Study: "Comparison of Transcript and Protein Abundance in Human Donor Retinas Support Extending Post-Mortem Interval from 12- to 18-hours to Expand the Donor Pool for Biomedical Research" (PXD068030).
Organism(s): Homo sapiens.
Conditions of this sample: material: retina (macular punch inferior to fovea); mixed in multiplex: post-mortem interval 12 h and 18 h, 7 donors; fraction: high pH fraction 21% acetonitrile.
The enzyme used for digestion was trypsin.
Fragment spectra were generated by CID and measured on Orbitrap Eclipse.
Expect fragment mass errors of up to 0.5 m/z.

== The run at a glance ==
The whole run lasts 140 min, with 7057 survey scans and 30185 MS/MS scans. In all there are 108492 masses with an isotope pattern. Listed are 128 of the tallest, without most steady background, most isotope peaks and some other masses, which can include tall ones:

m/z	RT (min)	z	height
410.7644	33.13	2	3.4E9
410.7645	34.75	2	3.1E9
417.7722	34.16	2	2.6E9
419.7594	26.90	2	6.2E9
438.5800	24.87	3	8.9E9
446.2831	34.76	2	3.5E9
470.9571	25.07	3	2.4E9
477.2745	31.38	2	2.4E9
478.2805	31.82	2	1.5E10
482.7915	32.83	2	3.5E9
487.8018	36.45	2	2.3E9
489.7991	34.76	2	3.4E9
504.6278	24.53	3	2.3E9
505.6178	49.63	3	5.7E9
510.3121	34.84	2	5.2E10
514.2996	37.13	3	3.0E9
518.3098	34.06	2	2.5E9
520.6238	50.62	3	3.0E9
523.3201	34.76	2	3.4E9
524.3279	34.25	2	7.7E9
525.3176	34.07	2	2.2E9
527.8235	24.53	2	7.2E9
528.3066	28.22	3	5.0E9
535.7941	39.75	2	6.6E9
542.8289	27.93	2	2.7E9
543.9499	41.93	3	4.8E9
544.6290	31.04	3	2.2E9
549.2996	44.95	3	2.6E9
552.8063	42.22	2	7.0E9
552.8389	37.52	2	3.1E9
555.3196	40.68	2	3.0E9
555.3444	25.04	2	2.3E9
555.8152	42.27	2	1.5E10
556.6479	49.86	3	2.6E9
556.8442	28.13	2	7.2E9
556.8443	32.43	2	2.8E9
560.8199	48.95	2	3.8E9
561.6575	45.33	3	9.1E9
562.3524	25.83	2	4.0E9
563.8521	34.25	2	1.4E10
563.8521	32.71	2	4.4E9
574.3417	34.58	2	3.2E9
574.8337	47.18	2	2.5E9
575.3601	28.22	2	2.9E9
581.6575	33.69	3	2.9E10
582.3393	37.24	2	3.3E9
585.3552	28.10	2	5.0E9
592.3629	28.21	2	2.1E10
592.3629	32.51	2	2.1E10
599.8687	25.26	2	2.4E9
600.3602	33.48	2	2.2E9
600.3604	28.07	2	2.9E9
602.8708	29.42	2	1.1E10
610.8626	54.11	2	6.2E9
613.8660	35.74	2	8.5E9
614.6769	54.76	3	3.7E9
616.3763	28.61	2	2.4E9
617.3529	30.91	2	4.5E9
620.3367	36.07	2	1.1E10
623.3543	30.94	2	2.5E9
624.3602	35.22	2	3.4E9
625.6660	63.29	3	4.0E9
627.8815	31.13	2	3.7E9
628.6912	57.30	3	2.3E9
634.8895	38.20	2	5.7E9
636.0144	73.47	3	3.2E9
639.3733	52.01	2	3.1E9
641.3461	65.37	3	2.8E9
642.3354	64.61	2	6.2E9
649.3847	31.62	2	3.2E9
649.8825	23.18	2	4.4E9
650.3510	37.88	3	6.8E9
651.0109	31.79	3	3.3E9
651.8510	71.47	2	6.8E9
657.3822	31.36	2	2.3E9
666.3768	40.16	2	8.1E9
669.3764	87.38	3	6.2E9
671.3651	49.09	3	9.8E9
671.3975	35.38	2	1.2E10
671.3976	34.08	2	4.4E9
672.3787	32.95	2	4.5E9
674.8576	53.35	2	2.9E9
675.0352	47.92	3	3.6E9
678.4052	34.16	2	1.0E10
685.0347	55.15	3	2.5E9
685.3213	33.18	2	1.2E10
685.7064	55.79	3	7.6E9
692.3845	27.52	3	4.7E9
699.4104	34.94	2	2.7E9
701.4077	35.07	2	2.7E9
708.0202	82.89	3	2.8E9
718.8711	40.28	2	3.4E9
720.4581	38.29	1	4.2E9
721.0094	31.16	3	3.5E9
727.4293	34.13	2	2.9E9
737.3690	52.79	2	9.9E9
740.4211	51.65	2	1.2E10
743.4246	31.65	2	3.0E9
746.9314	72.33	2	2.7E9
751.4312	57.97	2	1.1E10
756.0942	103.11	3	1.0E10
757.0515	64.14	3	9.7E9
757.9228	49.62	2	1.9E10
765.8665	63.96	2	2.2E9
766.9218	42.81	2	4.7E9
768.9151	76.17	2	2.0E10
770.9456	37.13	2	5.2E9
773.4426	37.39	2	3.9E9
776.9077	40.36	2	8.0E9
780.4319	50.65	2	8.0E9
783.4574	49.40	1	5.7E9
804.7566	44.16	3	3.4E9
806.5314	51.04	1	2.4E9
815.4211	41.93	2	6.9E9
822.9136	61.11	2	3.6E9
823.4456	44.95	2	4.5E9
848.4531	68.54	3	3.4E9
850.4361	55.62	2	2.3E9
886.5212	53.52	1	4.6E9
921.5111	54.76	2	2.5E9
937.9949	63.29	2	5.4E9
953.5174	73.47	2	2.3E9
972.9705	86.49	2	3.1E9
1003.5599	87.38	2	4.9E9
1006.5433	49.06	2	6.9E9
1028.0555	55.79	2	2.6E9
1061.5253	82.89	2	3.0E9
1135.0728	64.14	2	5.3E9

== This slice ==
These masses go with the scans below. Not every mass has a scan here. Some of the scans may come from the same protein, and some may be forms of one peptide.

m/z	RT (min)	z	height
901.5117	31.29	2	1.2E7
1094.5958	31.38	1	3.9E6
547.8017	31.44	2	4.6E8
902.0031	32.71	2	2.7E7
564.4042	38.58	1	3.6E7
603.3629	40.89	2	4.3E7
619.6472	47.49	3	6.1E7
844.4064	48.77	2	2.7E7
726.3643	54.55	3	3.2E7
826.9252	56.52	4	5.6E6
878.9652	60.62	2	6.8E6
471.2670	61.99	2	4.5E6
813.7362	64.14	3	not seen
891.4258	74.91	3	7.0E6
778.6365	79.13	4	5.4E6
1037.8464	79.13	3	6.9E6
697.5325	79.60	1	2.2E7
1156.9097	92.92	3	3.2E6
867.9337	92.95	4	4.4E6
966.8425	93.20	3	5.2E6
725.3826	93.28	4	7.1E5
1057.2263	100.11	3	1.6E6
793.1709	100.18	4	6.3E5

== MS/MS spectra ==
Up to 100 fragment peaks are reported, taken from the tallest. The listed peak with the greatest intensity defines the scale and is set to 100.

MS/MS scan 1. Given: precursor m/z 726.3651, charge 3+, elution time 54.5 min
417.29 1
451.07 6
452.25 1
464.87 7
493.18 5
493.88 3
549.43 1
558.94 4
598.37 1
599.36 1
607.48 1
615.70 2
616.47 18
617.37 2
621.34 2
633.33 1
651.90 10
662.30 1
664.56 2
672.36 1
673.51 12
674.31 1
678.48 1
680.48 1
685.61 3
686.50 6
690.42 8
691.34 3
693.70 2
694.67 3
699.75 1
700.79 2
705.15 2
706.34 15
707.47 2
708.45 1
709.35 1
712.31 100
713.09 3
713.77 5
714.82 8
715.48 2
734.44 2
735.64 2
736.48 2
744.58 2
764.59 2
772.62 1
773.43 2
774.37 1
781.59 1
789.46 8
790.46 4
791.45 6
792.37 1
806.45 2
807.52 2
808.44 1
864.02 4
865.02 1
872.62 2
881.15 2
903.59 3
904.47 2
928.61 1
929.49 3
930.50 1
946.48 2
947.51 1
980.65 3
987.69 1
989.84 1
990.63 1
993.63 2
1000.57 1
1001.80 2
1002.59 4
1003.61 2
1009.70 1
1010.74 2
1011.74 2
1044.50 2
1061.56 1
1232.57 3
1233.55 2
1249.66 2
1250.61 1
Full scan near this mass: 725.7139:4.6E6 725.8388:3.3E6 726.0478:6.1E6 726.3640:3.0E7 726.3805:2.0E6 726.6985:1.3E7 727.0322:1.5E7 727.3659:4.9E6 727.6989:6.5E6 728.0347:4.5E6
Best match: (tmtpro)-MGAGLGHGMDR(cit)VGSEIER - fairly high, 90%
Protein: Heterogeneous nuclear ribonucleoprotein M (HNRNPM, P52272)
Assignments:
ion	m/z
y6	690.42
y7 +V	789.46
y8 +R(cit)	946.48
y11 +GMD	1249.66
b6	791.45
b9(2+) +HGM	558.94
b12(2+) +DR(cit)V	744.58
y6-17	673.51
a5	706.34
b10(2+) or y11-18(2+)	616.47
y6 iso1	691.34
y7 iso1	790.46
b6 iso1	792.37
y8 iso1	947.51
y11 iso1	1250.61

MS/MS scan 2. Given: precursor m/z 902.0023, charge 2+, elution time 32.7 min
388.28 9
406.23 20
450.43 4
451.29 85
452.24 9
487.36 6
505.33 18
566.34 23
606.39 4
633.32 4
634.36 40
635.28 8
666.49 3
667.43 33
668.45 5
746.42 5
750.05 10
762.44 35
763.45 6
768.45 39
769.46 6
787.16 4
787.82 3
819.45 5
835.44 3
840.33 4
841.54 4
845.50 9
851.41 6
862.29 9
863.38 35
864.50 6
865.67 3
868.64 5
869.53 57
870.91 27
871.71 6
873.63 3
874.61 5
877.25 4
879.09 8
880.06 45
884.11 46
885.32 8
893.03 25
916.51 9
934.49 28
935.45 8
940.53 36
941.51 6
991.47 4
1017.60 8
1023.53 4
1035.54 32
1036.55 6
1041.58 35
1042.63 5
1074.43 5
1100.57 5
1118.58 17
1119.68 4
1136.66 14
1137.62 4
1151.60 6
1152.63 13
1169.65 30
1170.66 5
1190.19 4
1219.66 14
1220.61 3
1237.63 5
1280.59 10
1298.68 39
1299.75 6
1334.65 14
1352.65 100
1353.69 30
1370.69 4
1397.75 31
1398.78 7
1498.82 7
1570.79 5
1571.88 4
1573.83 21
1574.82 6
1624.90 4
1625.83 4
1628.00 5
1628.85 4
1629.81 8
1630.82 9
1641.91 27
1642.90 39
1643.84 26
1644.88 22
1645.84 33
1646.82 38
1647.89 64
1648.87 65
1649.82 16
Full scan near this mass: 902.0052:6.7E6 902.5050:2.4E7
Best match: (tmtpro)-TVEQTATTTN(deam)K(tmtpro) - high, 99%
Protein: U2 small nuclear ribonucleoprotein B'' (SNRPB2, P08579)
Assignments:
ion	m/z
y1 +K(tmtpro)	451.29
y2 +N(deam)	566.34
y3 +T	667.43
y4 +T	768.45
y5 +T	869.53
y6 +A	940.53
y7 +T	1041.58
y8 +Q	1169.65
y9 +E	1298.68
y10 +V	1397.75
b1 +(tmtpro)-T	406.23
b2 +V	505.33
b3 +E	634.36
b4 +Q	762.44
b5 +T	863.38
b6 +A	934.49
b7 +T	1035.54
b8 +T	1136.66
b9 +T	1237.63
b10 +N(deam)	1352.65
y5-18	851.41
y7-18	1023.53
y8-18	1151.60
y8-17	1152.63
y9-18	1280.59
b2-18	487.36
b5-18	845.50
b6-18	916.51
b7-18	1017.60
b8-18	1118.58
b9-18	1219.66
b10-18	1334.65
a3	606.39
a5	835.44
precursor-18(2+)	893.03
y1 iso1	452.24
b3 iso1	635.28
y3 iso1	668.45
b4 iso1	763.45
y4 iso1	769.46
b5 iso1	864.50
b6 iso1	935.45
y6 iso1	941.51
b7 iso1	1036.55
y7 iso1	1042.63
b8 iso1	1137.62
y8 iso1	1170.66
y9 iso1	1299.75
b10 iso1	1353.69
y10 iso1	1398.78

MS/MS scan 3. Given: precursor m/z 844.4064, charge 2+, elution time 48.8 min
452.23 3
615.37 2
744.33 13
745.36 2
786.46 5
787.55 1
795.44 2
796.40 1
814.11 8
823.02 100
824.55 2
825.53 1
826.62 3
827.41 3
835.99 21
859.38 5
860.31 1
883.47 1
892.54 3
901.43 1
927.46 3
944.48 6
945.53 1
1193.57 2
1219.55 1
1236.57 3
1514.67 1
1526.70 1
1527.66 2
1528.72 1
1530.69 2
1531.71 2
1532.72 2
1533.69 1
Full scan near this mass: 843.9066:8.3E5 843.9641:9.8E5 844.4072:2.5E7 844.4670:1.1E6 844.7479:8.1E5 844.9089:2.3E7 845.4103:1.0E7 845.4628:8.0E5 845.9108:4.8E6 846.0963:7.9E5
Best match: (tmtpro)-FYGR(cit)DYEYNR - low, 50%
Protein: Heterogeneous nuclear ribonucleoprotein U-like protein 2 (HNRNPUL2, Q1KMD3), if the peptide is right
Assignments:
ion	m/z
y5	744.33
y6 +D	859.38
b2 +(tmtpro)-FY	615.37
b5 +GR(cit)D	944.48
b5-17	927.46
y5 iso1	745.36
y6 iso1	860.31
b5 iso1	945.53

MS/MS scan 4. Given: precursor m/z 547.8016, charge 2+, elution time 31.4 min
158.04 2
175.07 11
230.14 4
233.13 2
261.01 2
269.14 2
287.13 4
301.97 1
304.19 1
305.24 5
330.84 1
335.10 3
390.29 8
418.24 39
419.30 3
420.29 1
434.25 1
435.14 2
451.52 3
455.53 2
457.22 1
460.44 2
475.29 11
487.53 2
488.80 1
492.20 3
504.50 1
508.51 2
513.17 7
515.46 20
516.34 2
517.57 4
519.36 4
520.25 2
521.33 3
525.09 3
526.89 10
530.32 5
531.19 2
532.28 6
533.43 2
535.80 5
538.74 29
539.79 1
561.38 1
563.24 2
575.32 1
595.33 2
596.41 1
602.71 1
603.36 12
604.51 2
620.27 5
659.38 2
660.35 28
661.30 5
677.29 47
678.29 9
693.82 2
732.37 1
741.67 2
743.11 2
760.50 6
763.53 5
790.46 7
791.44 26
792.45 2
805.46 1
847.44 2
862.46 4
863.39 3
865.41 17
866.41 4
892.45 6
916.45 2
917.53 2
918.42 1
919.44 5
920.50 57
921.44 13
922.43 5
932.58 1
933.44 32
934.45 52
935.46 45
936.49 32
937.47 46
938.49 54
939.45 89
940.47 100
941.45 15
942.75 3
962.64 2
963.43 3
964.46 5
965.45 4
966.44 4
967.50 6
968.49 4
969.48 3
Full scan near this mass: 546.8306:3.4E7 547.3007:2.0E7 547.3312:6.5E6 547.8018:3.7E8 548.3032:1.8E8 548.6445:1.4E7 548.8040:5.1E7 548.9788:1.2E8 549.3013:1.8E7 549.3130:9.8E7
Best match: (tmtpro)-LGGAGMER - high, 99%
Protein: Heterogeneous nuclear ribonucleoprotein M (HNRNPM, P52272)
Assignments:
ion	m/z
y1 +R	175.07
y4 +GME	492.20
y6 +GA	620.27
y7 +G	677.29
b1 +(tmtpro)-L	418.24
b2 +G	475.29
b3 +G	532.28
b4 +A	603.36
b5 +G	660.35
b6 +M	791.44
b7 +E	920.50
y2-17	287.13
a1	390.29
a7	892.45
precursor-18(2+)	538.74
b1 iso1	419.30
b3 iso1	533.43
b4 iso1	604.51
b5 iso1	661.30
y7 iso1	678.29
b6 iso1	792.45
b7 iso1	921.44

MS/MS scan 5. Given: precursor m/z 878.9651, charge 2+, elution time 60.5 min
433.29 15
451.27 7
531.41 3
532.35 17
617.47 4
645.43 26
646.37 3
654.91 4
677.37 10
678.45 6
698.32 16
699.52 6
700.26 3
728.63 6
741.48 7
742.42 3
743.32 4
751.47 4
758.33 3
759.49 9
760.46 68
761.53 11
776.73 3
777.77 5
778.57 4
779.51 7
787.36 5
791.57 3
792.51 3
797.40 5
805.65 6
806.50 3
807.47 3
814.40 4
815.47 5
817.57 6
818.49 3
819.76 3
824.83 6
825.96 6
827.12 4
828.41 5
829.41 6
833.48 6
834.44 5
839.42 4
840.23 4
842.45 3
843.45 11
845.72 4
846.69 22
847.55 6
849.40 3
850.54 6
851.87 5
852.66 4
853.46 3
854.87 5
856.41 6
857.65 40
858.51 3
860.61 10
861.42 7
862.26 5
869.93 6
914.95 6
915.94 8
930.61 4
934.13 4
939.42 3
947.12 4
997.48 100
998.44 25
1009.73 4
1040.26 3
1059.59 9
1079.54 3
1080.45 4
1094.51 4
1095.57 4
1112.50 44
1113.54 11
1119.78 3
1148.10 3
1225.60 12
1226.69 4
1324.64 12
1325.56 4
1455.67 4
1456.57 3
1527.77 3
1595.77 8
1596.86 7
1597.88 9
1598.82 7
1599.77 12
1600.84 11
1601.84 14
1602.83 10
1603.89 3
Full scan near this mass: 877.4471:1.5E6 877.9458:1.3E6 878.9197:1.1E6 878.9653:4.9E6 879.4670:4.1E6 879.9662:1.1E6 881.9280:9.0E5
Best match: (tmtpro)-QVIN(deam)GIESC(cam)LYR - high, 99%
Protein: Endonuclease domain-containing 1 protein (ENDOD1, O94919)
Assignments:
ion	m/z
y3 +LYR	451.27
y5 +SC(cam)	698.32
y8 +GIE	997.48
y9 +N(deam)	1112.50
y10 +I	1225.60
y11 +V	1324.64
b1 +(tmtpro)-Q	433.29
b2 +V	532.35
b3 +I	645.43
b4 +N(deam)	760.46
b5 +G	817.57
b6 +I	930.61
b7 +E	1059.59
y9-18	1094.51
y9-17	1095.57
a3	617.47
b3 iso1	646.37
b4 iso1	761.53
b5 iso1	818.49
y8 iso1	998.44
y9 iso1	1113.54
y10 iso1	1226.69
y11 iso1	1325.56

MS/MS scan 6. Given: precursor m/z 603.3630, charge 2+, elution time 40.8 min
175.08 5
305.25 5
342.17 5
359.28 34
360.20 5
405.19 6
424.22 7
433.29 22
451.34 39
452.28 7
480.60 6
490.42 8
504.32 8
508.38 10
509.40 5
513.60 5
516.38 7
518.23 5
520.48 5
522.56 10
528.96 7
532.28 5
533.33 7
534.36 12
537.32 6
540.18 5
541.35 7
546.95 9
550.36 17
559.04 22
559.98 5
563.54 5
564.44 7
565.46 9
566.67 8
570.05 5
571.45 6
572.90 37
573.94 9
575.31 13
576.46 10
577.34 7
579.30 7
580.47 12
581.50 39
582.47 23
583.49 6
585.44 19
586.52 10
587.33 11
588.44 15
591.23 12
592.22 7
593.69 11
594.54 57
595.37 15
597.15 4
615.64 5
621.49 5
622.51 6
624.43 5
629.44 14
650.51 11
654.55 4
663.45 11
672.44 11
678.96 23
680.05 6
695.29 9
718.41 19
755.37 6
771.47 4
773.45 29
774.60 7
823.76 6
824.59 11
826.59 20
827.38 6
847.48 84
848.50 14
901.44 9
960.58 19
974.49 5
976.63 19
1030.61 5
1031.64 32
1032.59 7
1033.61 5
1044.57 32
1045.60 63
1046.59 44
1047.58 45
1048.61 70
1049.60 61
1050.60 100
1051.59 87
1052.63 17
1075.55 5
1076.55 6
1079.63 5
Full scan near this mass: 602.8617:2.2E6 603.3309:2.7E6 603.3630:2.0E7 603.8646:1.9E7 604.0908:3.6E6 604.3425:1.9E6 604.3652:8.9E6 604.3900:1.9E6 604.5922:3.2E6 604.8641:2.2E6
Best match: (tmtpro)-QTALELAR - high, 98%
Protein: Retinol dehydrogenase 13 (RDH13, Q8NBN7)
Assignments:
ion	m/z
y1 +R	175.08
y3 +LA	359.28
y6 +ALE	672.44
y7 +T	773.45
b1 +(tmtpro)-Q	433.29
b2 +T	534.36
b4 +AL	718.41
b5 +E	847.48
b6 +L	960.58
b7 +A	1031.64
y7-18	755.37
b2-18	516.38
b3-18	587.33
b3-17	588.44
a1	405.19
precursor-18(2+)	594.54
y3 iso1	360.20
y7 iso1	774.60
b5 iso1	848.50
b7 iso1	1032.59

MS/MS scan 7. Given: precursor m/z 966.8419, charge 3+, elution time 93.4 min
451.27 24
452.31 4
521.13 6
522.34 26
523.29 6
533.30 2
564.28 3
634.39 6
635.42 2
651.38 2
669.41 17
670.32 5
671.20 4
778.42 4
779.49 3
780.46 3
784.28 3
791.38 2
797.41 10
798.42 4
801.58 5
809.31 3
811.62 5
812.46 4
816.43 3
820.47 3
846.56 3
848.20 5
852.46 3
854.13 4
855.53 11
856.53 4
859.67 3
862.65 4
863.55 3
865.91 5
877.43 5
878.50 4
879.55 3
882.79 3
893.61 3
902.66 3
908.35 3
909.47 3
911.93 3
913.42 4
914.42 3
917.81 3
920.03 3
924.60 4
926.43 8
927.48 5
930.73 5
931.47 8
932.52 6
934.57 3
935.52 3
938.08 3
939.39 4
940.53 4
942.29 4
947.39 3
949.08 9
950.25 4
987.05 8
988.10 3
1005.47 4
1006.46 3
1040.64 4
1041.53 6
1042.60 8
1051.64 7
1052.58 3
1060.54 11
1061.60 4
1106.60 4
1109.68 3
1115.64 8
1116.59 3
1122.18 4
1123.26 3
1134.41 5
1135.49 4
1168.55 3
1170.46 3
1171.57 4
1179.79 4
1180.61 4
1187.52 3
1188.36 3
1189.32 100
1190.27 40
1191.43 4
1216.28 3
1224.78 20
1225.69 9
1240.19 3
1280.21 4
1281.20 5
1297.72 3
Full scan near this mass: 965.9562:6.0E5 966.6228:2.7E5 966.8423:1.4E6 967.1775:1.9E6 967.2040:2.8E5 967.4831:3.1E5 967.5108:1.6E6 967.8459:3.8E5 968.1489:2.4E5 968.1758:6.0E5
Best match: (tmtpro)-IDTPSLEEPSDLEELEQFAK(tmtpro) - high, 99%
Protein: POU domain, class 2, transcription factor 1 (POU2F1, P14859)
Assignments:
ion	m/z
y1 +K(tmtpro)	451.27
y2 +A	522.34
y3 +F	669.41
y4 +Q	797.41
y5 +E	926.43
y7 +EL	1168.55
y8 +E	1297.72
y12(2+)	855.53
b2 +(tmtpro)-ID	533.30
b3 +T	634.39
b6 +PSL	931.47
b7 +E	1060.54
b17(2+)	1115.64
b18(2+) +F	1189.32
b19(2+) +A	1224.78
b8-18	1171.57
b16-18(2+) or b7-18	1042.60
y1 iso1	452.31
y2 iso1	523.29
b3 iso1	635.42
y3 iso1	670.32
y4 iso1	798.42
y5 iso1	927.48
b6 iso1	932.52
b7 iso1	1061.60

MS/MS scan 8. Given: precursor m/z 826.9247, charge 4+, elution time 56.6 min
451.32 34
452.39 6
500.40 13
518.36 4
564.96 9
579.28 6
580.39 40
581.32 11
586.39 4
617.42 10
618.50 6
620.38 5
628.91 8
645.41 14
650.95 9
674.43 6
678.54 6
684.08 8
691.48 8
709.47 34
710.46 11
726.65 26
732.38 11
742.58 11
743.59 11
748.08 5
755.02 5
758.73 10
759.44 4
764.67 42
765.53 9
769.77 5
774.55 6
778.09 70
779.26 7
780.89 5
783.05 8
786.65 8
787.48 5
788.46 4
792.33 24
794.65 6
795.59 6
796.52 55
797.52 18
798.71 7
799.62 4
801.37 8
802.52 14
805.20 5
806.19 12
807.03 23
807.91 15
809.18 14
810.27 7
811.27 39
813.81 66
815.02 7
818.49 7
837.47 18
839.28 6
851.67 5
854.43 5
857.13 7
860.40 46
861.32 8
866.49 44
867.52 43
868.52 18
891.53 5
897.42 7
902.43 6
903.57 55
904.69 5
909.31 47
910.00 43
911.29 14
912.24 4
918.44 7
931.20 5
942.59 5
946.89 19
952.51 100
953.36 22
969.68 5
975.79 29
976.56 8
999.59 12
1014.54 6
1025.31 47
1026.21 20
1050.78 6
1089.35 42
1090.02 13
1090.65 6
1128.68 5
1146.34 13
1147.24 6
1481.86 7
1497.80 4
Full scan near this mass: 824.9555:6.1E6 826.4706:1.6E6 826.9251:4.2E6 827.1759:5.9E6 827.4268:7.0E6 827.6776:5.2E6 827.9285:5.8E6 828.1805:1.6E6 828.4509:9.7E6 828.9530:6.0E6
Best match: (tmtpro)-AAAVPVEFQEHHLSEVQNM(ox)ASEEK(tmtpro) - high, 99%
Protein: Isocitrate dehydrogenase [NAD] subunit beta, mitochondrial (IDH3B, O43837)
Assignments:
ion	m/z
y1 +K(tmtpro)	451.32
y2 +E	580.39
y3 +E	709.47
y4 +S	796.52
y6 +M(ox)A	1014.54
y7 +N	1128.68
y7(2+)	564.96
y8(2+) +Q	628.91
y11(2+) +SEV	786.65
b3 +(tmtpro)-AAA	518.36
b4 +V	617.42
b7 +PVE	942.59
b11(2+)	742.58
b12(2+) +H	811.27
b15(2+) +LSE	975.79
b15(3+)	650.95
b16(2+) +V	1025.31
b17(2+) +Q	1089.35
b17(3+)	726.65
b18(2+) +N	1146.34
b18(3+)	764.67
b19(3+) +M(ox)	813.81
b20(3+) +A	837.47
b21(3+) +S	866.49
b22(3+) +E	909.31
b23(3+) +E	952.51
y3-18	691.48
b3-18	500.40
b6-18	795.59
b14(2+) or y13(2+)	911.29
y1 iso1	452.39
y2 iso1	581.32
y3 iso1	710.46
y4 iso1	797.52

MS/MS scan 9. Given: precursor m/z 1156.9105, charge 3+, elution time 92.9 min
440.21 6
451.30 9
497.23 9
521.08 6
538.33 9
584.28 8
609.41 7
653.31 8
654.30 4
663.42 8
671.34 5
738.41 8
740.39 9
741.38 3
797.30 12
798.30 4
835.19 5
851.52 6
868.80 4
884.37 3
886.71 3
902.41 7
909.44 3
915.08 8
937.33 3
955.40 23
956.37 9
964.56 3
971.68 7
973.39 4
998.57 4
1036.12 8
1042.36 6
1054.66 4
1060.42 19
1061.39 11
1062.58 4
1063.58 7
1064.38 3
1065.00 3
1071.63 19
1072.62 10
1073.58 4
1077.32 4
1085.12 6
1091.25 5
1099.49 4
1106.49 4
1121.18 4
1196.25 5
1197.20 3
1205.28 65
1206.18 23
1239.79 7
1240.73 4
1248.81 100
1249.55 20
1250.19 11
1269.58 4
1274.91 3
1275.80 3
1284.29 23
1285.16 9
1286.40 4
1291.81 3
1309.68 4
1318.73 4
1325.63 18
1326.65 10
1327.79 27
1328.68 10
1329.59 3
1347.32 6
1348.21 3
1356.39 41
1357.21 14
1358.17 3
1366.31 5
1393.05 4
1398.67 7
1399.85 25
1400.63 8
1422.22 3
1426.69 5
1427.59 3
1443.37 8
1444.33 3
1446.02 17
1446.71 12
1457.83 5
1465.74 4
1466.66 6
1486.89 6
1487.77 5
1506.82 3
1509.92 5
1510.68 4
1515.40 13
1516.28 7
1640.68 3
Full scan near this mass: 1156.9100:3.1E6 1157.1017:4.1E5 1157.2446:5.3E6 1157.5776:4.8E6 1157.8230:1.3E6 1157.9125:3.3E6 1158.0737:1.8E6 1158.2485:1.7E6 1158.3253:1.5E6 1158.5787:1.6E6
Best match: (ac)-AAAALGSSSGSASPAVAELC(cam)QNTPETFLEASK(tmtpro) - high, 99%
Protein: Peptide-N(4)-(N-acetyl-beta-glucosaminyl)asparagine amidase (NGLY1, Q96IV0)
Assignments:
ion	m/z
y1 +K(tmtpro)	451.30
y2 +S	538.33
y3 +A	609.41
y4 +E	738.41
y5 +L	851.52
y6 +F	998.57
y7 +T	1099.49
y9 +PE	1325.63
y10 +T	1426.69
y13(2+) +C(cam)QN	915.08
y16(2+) +AEL	1071.63
y19(2+) +PAV	1205.28
y20(2+) +S	1248.81
y21(2+) +A	1284.29
y23(2+) +GS	1356.39
y24(2+) +S	1399.85
y25(2+) +S	1443.37
y26(2+) +S	1486.89
y27(2+) +G	1515.40
b5	440.21
b6 +G	497.23
b7 +S	584.28
b8 +S	671.34
b11 +SGS	902.41
b12 +A	973.39
b13 +S	1060.42
b17	1398.67
b19 +EL	1640.68
b8-18	653.31
b9-18	740.39
b10-18	797.30
b11-18	884.37
b12-18	955.40
y22(2+) or b16	1327.79
b8-18 iso1	654.30
b9-18 iso1	741.38
b10-18 iso1	798.30
b12-18 iso1	956.37
b13 iso1	1061.39
y9 iso1	1326.65
y10 iso1	1427.59

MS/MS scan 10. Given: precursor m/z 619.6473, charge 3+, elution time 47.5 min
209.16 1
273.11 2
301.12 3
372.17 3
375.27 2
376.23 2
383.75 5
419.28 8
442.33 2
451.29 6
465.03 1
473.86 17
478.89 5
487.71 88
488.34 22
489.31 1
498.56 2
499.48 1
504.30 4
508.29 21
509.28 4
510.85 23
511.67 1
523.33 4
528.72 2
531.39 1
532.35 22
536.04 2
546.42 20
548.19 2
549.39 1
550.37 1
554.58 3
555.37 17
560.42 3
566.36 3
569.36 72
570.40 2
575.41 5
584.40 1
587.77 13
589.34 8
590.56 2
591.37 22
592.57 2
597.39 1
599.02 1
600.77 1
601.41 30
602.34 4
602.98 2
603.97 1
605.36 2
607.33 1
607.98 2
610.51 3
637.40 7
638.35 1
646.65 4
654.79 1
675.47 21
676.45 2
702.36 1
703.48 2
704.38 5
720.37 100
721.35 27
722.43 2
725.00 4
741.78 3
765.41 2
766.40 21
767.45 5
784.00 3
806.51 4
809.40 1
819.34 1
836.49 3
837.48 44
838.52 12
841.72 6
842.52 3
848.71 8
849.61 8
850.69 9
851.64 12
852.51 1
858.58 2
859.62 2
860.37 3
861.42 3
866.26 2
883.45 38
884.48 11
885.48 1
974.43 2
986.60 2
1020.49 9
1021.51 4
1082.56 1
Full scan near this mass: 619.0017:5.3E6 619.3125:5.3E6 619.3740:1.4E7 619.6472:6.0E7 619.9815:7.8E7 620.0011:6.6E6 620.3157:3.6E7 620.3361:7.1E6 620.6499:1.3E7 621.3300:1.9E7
Best match: (tmtpro)-AFNEAHYPDVYAR - high, 99%
Protein: Visual system homeobox 2 (VSX2, P58304)
Assignments:
ion	m/z
y4	508.29
y6 +PD	720.37
y7 +Y	883.45
y7(2+)	442.33
y8 +H	1020.49
y8(2+)	510.85
y9(2+) +A	546.42
b1 +(tmtpro)-A	376.23
b2 +F	523.33
b3 +N	637.40
b4 +E	766.40
b5 +A	837.48
b5(2+)	419.28
b6 +H	974.43
b6(2+)	487.71
b7(2+) +Y	569.36
b9(2+) +PD	675.47
b10(2+) +V	725.00
b11(2+) +Y	806.51
y4 iso1	509.28
b3 iso1	638.35
y6 iso1	721.35
b4 iso1	767.45
b5 iso1	838.52
y7 iso1	884.48
y8 iso1	1021.51

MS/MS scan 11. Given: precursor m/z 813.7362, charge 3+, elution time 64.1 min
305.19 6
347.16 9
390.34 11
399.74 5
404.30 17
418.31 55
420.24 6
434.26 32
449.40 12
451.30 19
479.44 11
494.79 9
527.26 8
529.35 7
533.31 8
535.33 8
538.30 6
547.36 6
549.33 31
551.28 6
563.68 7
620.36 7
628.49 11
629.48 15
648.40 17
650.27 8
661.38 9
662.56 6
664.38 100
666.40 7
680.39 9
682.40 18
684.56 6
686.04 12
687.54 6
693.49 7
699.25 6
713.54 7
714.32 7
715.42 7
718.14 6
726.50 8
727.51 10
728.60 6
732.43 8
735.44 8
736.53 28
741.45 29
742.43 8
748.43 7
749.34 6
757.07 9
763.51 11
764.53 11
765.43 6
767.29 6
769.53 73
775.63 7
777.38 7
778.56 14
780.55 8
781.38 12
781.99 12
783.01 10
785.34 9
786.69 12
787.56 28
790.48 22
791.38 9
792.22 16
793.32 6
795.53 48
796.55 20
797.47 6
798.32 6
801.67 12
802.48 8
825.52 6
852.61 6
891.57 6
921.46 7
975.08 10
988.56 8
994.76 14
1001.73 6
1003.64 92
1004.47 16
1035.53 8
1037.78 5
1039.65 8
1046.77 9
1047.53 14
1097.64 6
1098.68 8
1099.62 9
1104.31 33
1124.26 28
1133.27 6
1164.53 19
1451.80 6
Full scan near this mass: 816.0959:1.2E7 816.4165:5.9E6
Best match: (tmtpro)-VPNNC(cam)VSSIENMENISTAR - fairly high, 90%
Protein: RUN domain-containing protein 3A (RUNDC3A, Q59EK9)
Assignments:
ion	m/z
y3 +TAR	347.16
y4 +S	434.26
y5 +I	547.36
y6 +N	661.38
y7 +E	790.48
y8 +M	921.46
y9 +N	1035.53
y10 +E	1164.53
y13 +SSI	1451.80
y13(2+)	726.50
b1 +(tmtpro)-V	404.30
b6	988.56
b12(2+)	825.52
b15(2+) +ENI	1003.64
b17(2+) +ST	1097.64
b18(2+) +A	1133.27
y5-18	529.35
b9-18(2+)	629.48
b15-18(2+)	994.76
b18-18(2+)	1124.26
y7 iso1	791.38

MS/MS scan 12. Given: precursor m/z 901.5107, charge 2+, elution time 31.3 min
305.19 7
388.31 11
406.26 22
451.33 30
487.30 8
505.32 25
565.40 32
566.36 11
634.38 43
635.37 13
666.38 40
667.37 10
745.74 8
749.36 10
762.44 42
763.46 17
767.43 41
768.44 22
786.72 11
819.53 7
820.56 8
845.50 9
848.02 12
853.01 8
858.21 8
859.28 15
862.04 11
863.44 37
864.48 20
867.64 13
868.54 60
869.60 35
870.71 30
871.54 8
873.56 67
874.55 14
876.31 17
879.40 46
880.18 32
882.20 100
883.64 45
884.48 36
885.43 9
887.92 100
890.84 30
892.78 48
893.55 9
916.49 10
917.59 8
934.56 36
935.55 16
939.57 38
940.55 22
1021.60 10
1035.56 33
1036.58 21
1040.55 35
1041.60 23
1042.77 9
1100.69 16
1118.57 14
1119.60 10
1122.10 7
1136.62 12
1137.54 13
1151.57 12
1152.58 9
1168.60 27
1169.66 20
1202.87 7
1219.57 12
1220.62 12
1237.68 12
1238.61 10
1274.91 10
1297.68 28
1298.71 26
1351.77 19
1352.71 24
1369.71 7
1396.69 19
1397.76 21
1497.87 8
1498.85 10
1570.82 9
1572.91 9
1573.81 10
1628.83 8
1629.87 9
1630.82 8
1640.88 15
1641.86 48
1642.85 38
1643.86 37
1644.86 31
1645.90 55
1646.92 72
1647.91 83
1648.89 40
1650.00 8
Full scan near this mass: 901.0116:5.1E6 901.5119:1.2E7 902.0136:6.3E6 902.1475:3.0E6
Compared with scan 2, this peptide measures about 0.98 Da lighter. Recurring here: that scan's b3, b4, b5, b6, b7, b8, b9 and y1.
Best match: (tmtpro)-TVEQTATTTNK(tmtpro) - high, 99%
Protein: U2 small nuclear ribonucleoprotein B'' (SNRPB2, P08579)
Assignments:
ion	m/z
y1 +K(tmtpro)	451.33
y2 +N	565.40
y3 +T	666.38
y4 +T	767.43
y5 +T	868.54
y6 +A	939.57
y7 +T	1040.55
y8 +Q	1168.60
y9 +E	1297.68
y10 +V	1396.69
b1 +(tmtpro)-T	406.26
b2 +V	505.32
b3 +E	634.38
b4 +Q	762.44
b5 +T	863.44
b6 +A	934.56
b7 +T	1035.56
b8 +T	1136.62
b9 +T	1237.68
b10 +N	1351.77
b2-18	487.30
b5-18	845.50
b6-18	916.49
b8-18	1118.57
b9-18	1219.57
b9-17	1220.62
precursor-18(2+)	892.78
y2 iso1	566.36
b3 iso1	635.37
y3 iso1	667.37
b4 iso1	763.46
y4 iso1	768.44
b5 iso1	864.48
y5 iso1	869.60
b6 iso1	935.55
y6 iso1	940.55
b7 iso1	1036.58
y7 iso1	1041.60
y8 iso1	1169.66
b9 iso1	1238.61
y9 iso1	1298.71

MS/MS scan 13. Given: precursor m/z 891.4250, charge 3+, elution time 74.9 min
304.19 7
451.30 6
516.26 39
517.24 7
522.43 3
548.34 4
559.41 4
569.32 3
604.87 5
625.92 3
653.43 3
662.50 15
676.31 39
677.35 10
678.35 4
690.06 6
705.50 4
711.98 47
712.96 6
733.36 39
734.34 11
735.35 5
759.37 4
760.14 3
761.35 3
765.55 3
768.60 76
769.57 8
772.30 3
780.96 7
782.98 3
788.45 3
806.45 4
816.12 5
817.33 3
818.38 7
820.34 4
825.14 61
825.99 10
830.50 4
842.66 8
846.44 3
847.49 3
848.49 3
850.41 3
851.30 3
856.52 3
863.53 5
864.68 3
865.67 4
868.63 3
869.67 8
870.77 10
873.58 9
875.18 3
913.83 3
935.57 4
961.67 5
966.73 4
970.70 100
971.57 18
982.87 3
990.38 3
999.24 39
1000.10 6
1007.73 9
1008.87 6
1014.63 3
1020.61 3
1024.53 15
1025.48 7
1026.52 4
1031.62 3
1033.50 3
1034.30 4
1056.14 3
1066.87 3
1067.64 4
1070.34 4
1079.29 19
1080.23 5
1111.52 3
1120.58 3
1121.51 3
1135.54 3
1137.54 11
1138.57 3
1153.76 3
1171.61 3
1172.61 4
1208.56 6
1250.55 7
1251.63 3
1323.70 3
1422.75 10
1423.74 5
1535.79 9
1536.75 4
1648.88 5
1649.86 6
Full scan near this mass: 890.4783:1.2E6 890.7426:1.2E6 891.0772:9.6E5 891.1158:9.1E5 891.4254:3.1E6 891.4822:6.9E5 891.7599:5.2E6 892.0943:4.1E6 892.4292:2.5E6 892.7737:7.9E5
Best match: (tmtpro)-QASSQEC(cam)IDVLLQYGC(cam)PDER - high, 99%
Protein: Arf-GAP with GTPase, ANK repeat and PH domain-containing protein 1 (AGAP1, Q9UPQ3)
Assignments:
ion	m/z
y2 +ER	304.19
y4 +PD	516.26
y5 +C(cam)	676.31
y6 +G	733.36
y8 +QY	1024.53
y9 +L	1137.54
y10 +L	1250.55
y10(2+)	625.92
b5	806.45
b6 +E	935.57
b8 +C(cam)I	1208.56
b9 +D	1323.70
b9(2+)	662.50
b10 +V	1422.75
b10(2+)	711.98
b11 +L	1535.79
b11(2+)	768.60
b12 +L	1648.88
b12(2+)	825.14
b14(2+) +QY	970.70
b15(2+) +G	999.24
b16(2+) +C(cam)	1079.29
b5-18	788.45
y4 iso1	517.24
y5 iso1	677.35
y6 iso1	734.34
y8 iso1	1025.48
y9 iso1	1138.57
y10 iso1	1251.63
b10 iso1	1423.74
b11 iso1	1536.75
b12 iso1	1649.86

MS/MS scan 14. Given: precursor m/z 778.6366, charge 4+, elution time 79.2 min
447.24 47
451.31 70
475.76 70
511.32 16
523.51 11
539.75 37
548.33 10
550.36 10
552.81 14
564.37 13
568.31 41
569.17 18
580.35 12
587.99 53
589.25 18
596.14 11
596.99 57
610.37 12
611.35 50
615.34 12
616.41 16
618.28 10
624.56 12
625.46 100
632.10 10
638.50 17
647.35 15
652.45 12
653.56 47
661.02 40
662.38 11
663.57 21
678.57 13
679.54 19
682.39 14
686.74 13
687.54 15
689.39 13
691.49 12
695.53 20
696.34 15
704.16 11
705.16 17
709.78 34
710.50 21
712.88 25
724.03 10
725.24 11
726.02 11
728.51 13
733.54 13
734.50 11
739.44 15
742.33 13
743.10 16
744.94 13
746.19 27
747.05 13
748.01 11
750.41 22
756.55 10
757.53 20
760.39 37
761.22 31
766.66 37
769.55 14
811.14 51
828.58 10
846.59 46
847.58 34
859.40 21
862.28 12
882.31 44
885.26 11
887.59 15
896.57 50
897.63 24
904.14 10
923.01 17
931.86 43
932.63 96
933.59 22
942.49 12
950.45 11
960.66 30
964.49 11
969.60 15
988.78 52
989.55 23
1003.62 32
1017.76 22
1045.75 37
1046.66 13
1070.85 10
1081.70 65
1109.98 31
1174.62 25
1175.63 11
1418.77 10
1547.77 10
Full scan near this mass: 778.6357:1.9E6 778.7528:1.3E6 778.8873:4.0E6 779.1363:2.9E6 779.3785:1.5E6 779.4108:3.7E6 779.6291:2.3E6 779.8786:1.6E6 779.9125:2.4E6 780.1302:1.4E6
Best match: (tmtpro)-LQEALDAEMLEDEAGGGGAGPGGAC(cam)K(tmtpro) - high, 99%
Protein: Heterogeneous nuclear ribonucleoprotein U-like protein 2 (HNRNPUL2, Q1KMD3)
Assignments:
ion	m/z
y1 +K(tmtpro)	451.31
y2 +C(cam)	611.35
y3 +A	682.39
y4 +G	739.44
y6(2+) +PG	447.24
y7 +G	950.45
y7(2+)	475.76
y9(2+) +GA	539.75
y10(2+) +G	568.31
y11(2+) +G	596.99
y12(2+) +G	625.46
y13(2+) +A	661.02
y17(2+)	904.14
y18(2+) +M	969.60
b5	859.40
b10	1418.77
b11 +E	1547.77
b13(2+) +DE	896.57
b14(2+) +A	931.86
b16(2+) +GG	988.78
b17(2+) +G	1017.76
b19(2+) +GA	1081.70
b20(2+) +G	1109.98
y8-18	1003.62
b4-18	728.51
a3	647.35
b15(2+) or y18-18(2+)	960.66
b7 or b18(2+)	1045.75
b8 or y11-18	1174.62

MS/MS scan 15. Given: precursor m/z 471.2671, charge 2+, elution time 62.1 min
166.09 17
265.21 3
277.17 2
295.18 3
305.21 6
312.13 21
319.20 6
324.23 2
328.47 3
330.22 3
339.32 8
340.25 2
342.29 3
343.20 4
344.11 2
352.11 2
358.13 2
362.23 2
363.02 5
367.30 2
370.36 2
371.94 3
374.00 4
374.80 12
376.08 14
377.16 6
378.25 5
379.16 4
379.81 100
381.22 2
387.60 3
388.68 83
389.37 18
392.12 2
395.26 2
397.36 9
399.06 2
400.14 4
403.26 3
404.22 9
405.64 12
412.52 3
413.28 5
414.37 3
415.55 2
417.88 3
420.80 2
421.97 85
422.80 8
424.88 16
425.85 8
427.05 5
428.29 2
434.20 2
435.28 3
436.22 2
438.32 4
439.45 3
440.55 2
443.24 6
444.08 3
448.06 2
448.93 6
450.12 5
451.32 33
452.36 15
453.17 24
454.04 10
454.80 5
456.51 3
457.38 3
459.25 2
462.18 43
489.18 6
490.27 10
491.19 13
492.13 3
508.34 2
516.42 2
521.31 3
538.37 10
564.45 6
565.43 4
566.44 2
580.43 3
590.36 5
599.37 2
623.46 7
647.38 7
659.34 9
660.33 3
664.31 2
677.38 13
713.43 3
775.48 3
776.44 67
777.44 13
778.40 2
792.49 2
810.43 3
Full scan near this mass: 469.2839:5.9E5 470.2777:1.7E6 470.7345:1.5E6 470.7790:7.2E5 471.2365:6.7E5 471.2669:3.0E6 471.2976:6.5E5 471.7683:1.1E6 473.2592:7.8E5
Best match: no reliable match

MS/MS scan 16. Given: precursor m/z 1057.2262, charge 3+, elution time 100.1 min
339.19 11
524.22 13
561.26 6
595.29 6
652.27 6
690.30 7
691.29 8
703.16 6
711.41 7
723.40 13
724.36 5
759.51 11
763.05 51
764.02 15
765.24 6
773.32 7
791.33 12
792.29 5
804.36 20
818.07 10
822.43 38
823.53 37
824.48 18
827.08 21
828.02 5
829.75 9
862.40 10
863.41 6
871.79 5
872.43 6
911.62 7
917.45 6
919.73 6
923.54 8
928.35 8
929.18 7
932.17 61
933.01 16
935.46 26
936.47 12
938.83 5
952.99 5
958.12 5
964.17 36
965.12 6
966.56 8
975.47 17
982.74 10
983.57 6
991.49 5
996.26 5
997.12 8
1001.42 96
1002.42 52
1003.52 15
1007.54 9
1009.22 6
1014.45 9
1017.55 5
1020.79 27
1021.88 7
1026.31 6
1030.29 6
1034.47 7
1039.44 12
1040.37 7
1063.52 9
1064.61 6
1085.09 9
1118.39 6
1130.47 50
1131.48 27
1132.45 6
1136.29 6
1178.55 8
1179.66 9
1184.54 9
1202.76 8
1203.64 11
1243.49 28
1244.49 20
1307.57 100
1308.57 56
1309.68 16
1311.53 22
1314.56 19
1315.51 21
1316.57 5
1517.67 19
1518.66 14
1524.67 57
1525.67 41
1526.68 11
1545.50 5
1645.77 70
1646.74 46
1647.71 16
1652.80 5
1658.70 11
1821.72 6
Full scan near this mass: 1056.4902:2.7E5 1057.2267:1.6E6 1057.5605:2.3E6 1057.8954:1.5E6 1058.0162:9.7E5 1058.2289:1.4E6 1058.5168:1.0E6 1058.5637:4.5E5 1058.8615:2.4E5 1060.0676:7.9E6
Best match: (tmtpro)-EFAAVLQDEPLQPLALEPLTEEEQR - high, 99%
Protein: GRB10-interacting GYF protein 1 (GIGYF1, O75420)
Assignments:
ion	m/z
y4	561.26
y5 +E	690.30
y6 +T	791.33
y8 +PL	1001.42
y9 +E	1130.47
y10 +L	1243.49
y11 +A	1314.56
y13 +PL	1524.67
y13(2+)	763.05
y14 +Q	1652.80
y14(2+)	827.08
y16(2+) +PL	932.17
b3 +(tmtpro)-EFA	652.27
b4 +A	723.40
b5 +V	822.43
b6 +L	935.46
b7 +Q	1063.52
b8 +D	1178.55
b9 +E	1307.57
b11 +PL	1517.67
b11(2+)	759.51
b12 +Q	1645.77
b13(2+) +P	871.79
b14(2+) +L	928.35
b15(2+) +A	964.17
b16(2+) +L	1020.79
b17(2+) +E	1085.09
y6-18	773.32
y14-18(2+)	818.07
b5-18	804.36
b6-18	917.45
b4 iso1	724.36
y6 iso1	792.29
b6 iso1	936.47
y8 iso1	1002.42
b7 iso1	1064.61
y9 iso1	1131.48
y10 iso1	1244.49
b9 iso1	1308.57
b11 iso1	1518.66
y13 iso1	1525.67
b12 iso1	1646.74

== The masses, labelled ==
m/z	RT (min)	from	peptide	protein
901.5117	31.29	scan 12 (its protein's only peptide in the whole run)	(tmtpro)-TVEQTATTTNK(tmtpro)	SNRPB2 (rests on one peptide)
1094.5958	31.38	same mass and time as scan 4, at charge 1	(tmtpro)-LGGAGMER	HNRNPM
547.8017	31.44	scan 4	(tmtpro)-LGGAGMER	HNRNPM
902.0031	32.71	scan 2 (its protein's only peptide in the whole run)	(tmtpro)-TVEQTATTTN(deam)K(tmtpro)	SNRPB2 (rests on one peptide)
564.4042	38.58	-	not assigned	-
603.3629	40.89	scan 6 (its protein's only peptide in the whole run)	(tmtpro)-QTALELAR	RDH13 (rests on one peptide)
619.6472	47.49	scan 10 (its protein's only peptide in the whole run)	(tmtpro)-AFNEAHYPDVYAR	VSX2 (rests on one peptide)
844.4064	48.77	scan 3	(tmtpro)-FYGR(cit)DYEYNR (uncertain)	HNRNPUL2, if the peptide is right
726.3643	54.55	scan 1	(tmtpro)-MGAGLGHGMDR(cit)VGSEIER	HNRNPM
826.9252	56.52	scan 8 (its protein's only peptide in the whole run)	(tmtpro)-AAAVPVEFQEHHLSEVQNM(ox)ASEEK(tmtpro)	IDH3B (rests on one peptide)
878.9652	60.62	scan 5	(tmtpro)-QVIN(deam)GIESC(cam)LYR	ENDOD1
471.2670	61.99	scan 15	not assigned	-
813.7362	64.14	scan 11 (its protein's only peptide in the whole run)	(tmtpro)-VPNNC(cam)VSSIENMENISTAR	RUNDC3A (rests on one peptide)
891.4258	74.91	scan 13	(tmtpro)-QASSQEC(cam)IDVLLQYGC(cam)PDER	AGAP1
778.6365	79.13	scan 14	(tmtpro)-LQEALDAEMLEDEAGGGGAGPGGAC(cam)K(tmtpro)	HNRNPUL2
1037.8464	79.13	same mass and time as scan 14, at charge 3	(tmtpro)-LQEALDAEMLEDEAGGGGAGPGGAC(cam)K(tmtpro)	HNRNPUL2
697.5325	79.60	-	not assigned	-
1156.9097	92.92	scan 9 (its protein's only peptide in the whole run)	(ac)-AAAALGSSSGSASPAVAELC(cam)QNTPETFLEASK(tmtpro)	NGLY1 (rests on one peptide)
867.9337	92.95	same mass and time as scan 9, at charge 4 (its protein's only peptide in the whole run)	(ac)-AAAALGSSSGSASPAVAELC(cam)QNTPETFLEASK(tmtpro)	NGLY1 (rests on one peptide)
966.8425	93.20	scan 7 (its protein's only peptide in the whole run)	(tmtpro)-IDTPSLEEPSDLEELEQFAK(tmtpro)	POU2F1 (rests on one peptide)
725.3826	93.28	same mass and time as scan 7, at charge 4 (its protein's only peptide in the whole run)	(tmtpro)-IDTPSLEEPSDLEELEQFAK(tmtpro)	POU2F1 (rests on one peptide)
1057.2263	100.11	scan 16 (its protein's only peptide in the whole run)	(tmtpro)-EFAAVLQDEPLQPLALEPLTEEEQR	GIGYF1 (rests on one peptide)
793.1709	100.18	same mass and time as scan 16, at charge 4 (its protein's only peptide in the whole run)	(tmtpro)-EFAAVLQDEPLQPLALEPLTEEEQR	GIGYF1 (rests on one peptide)

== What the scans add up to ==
- Scans 1 and 4: 2 peptides of Heterogeneous nuclear ribonucleoprotein M (HNRNPM, P52272). These scans cover residues 411-436 of its 730 residues.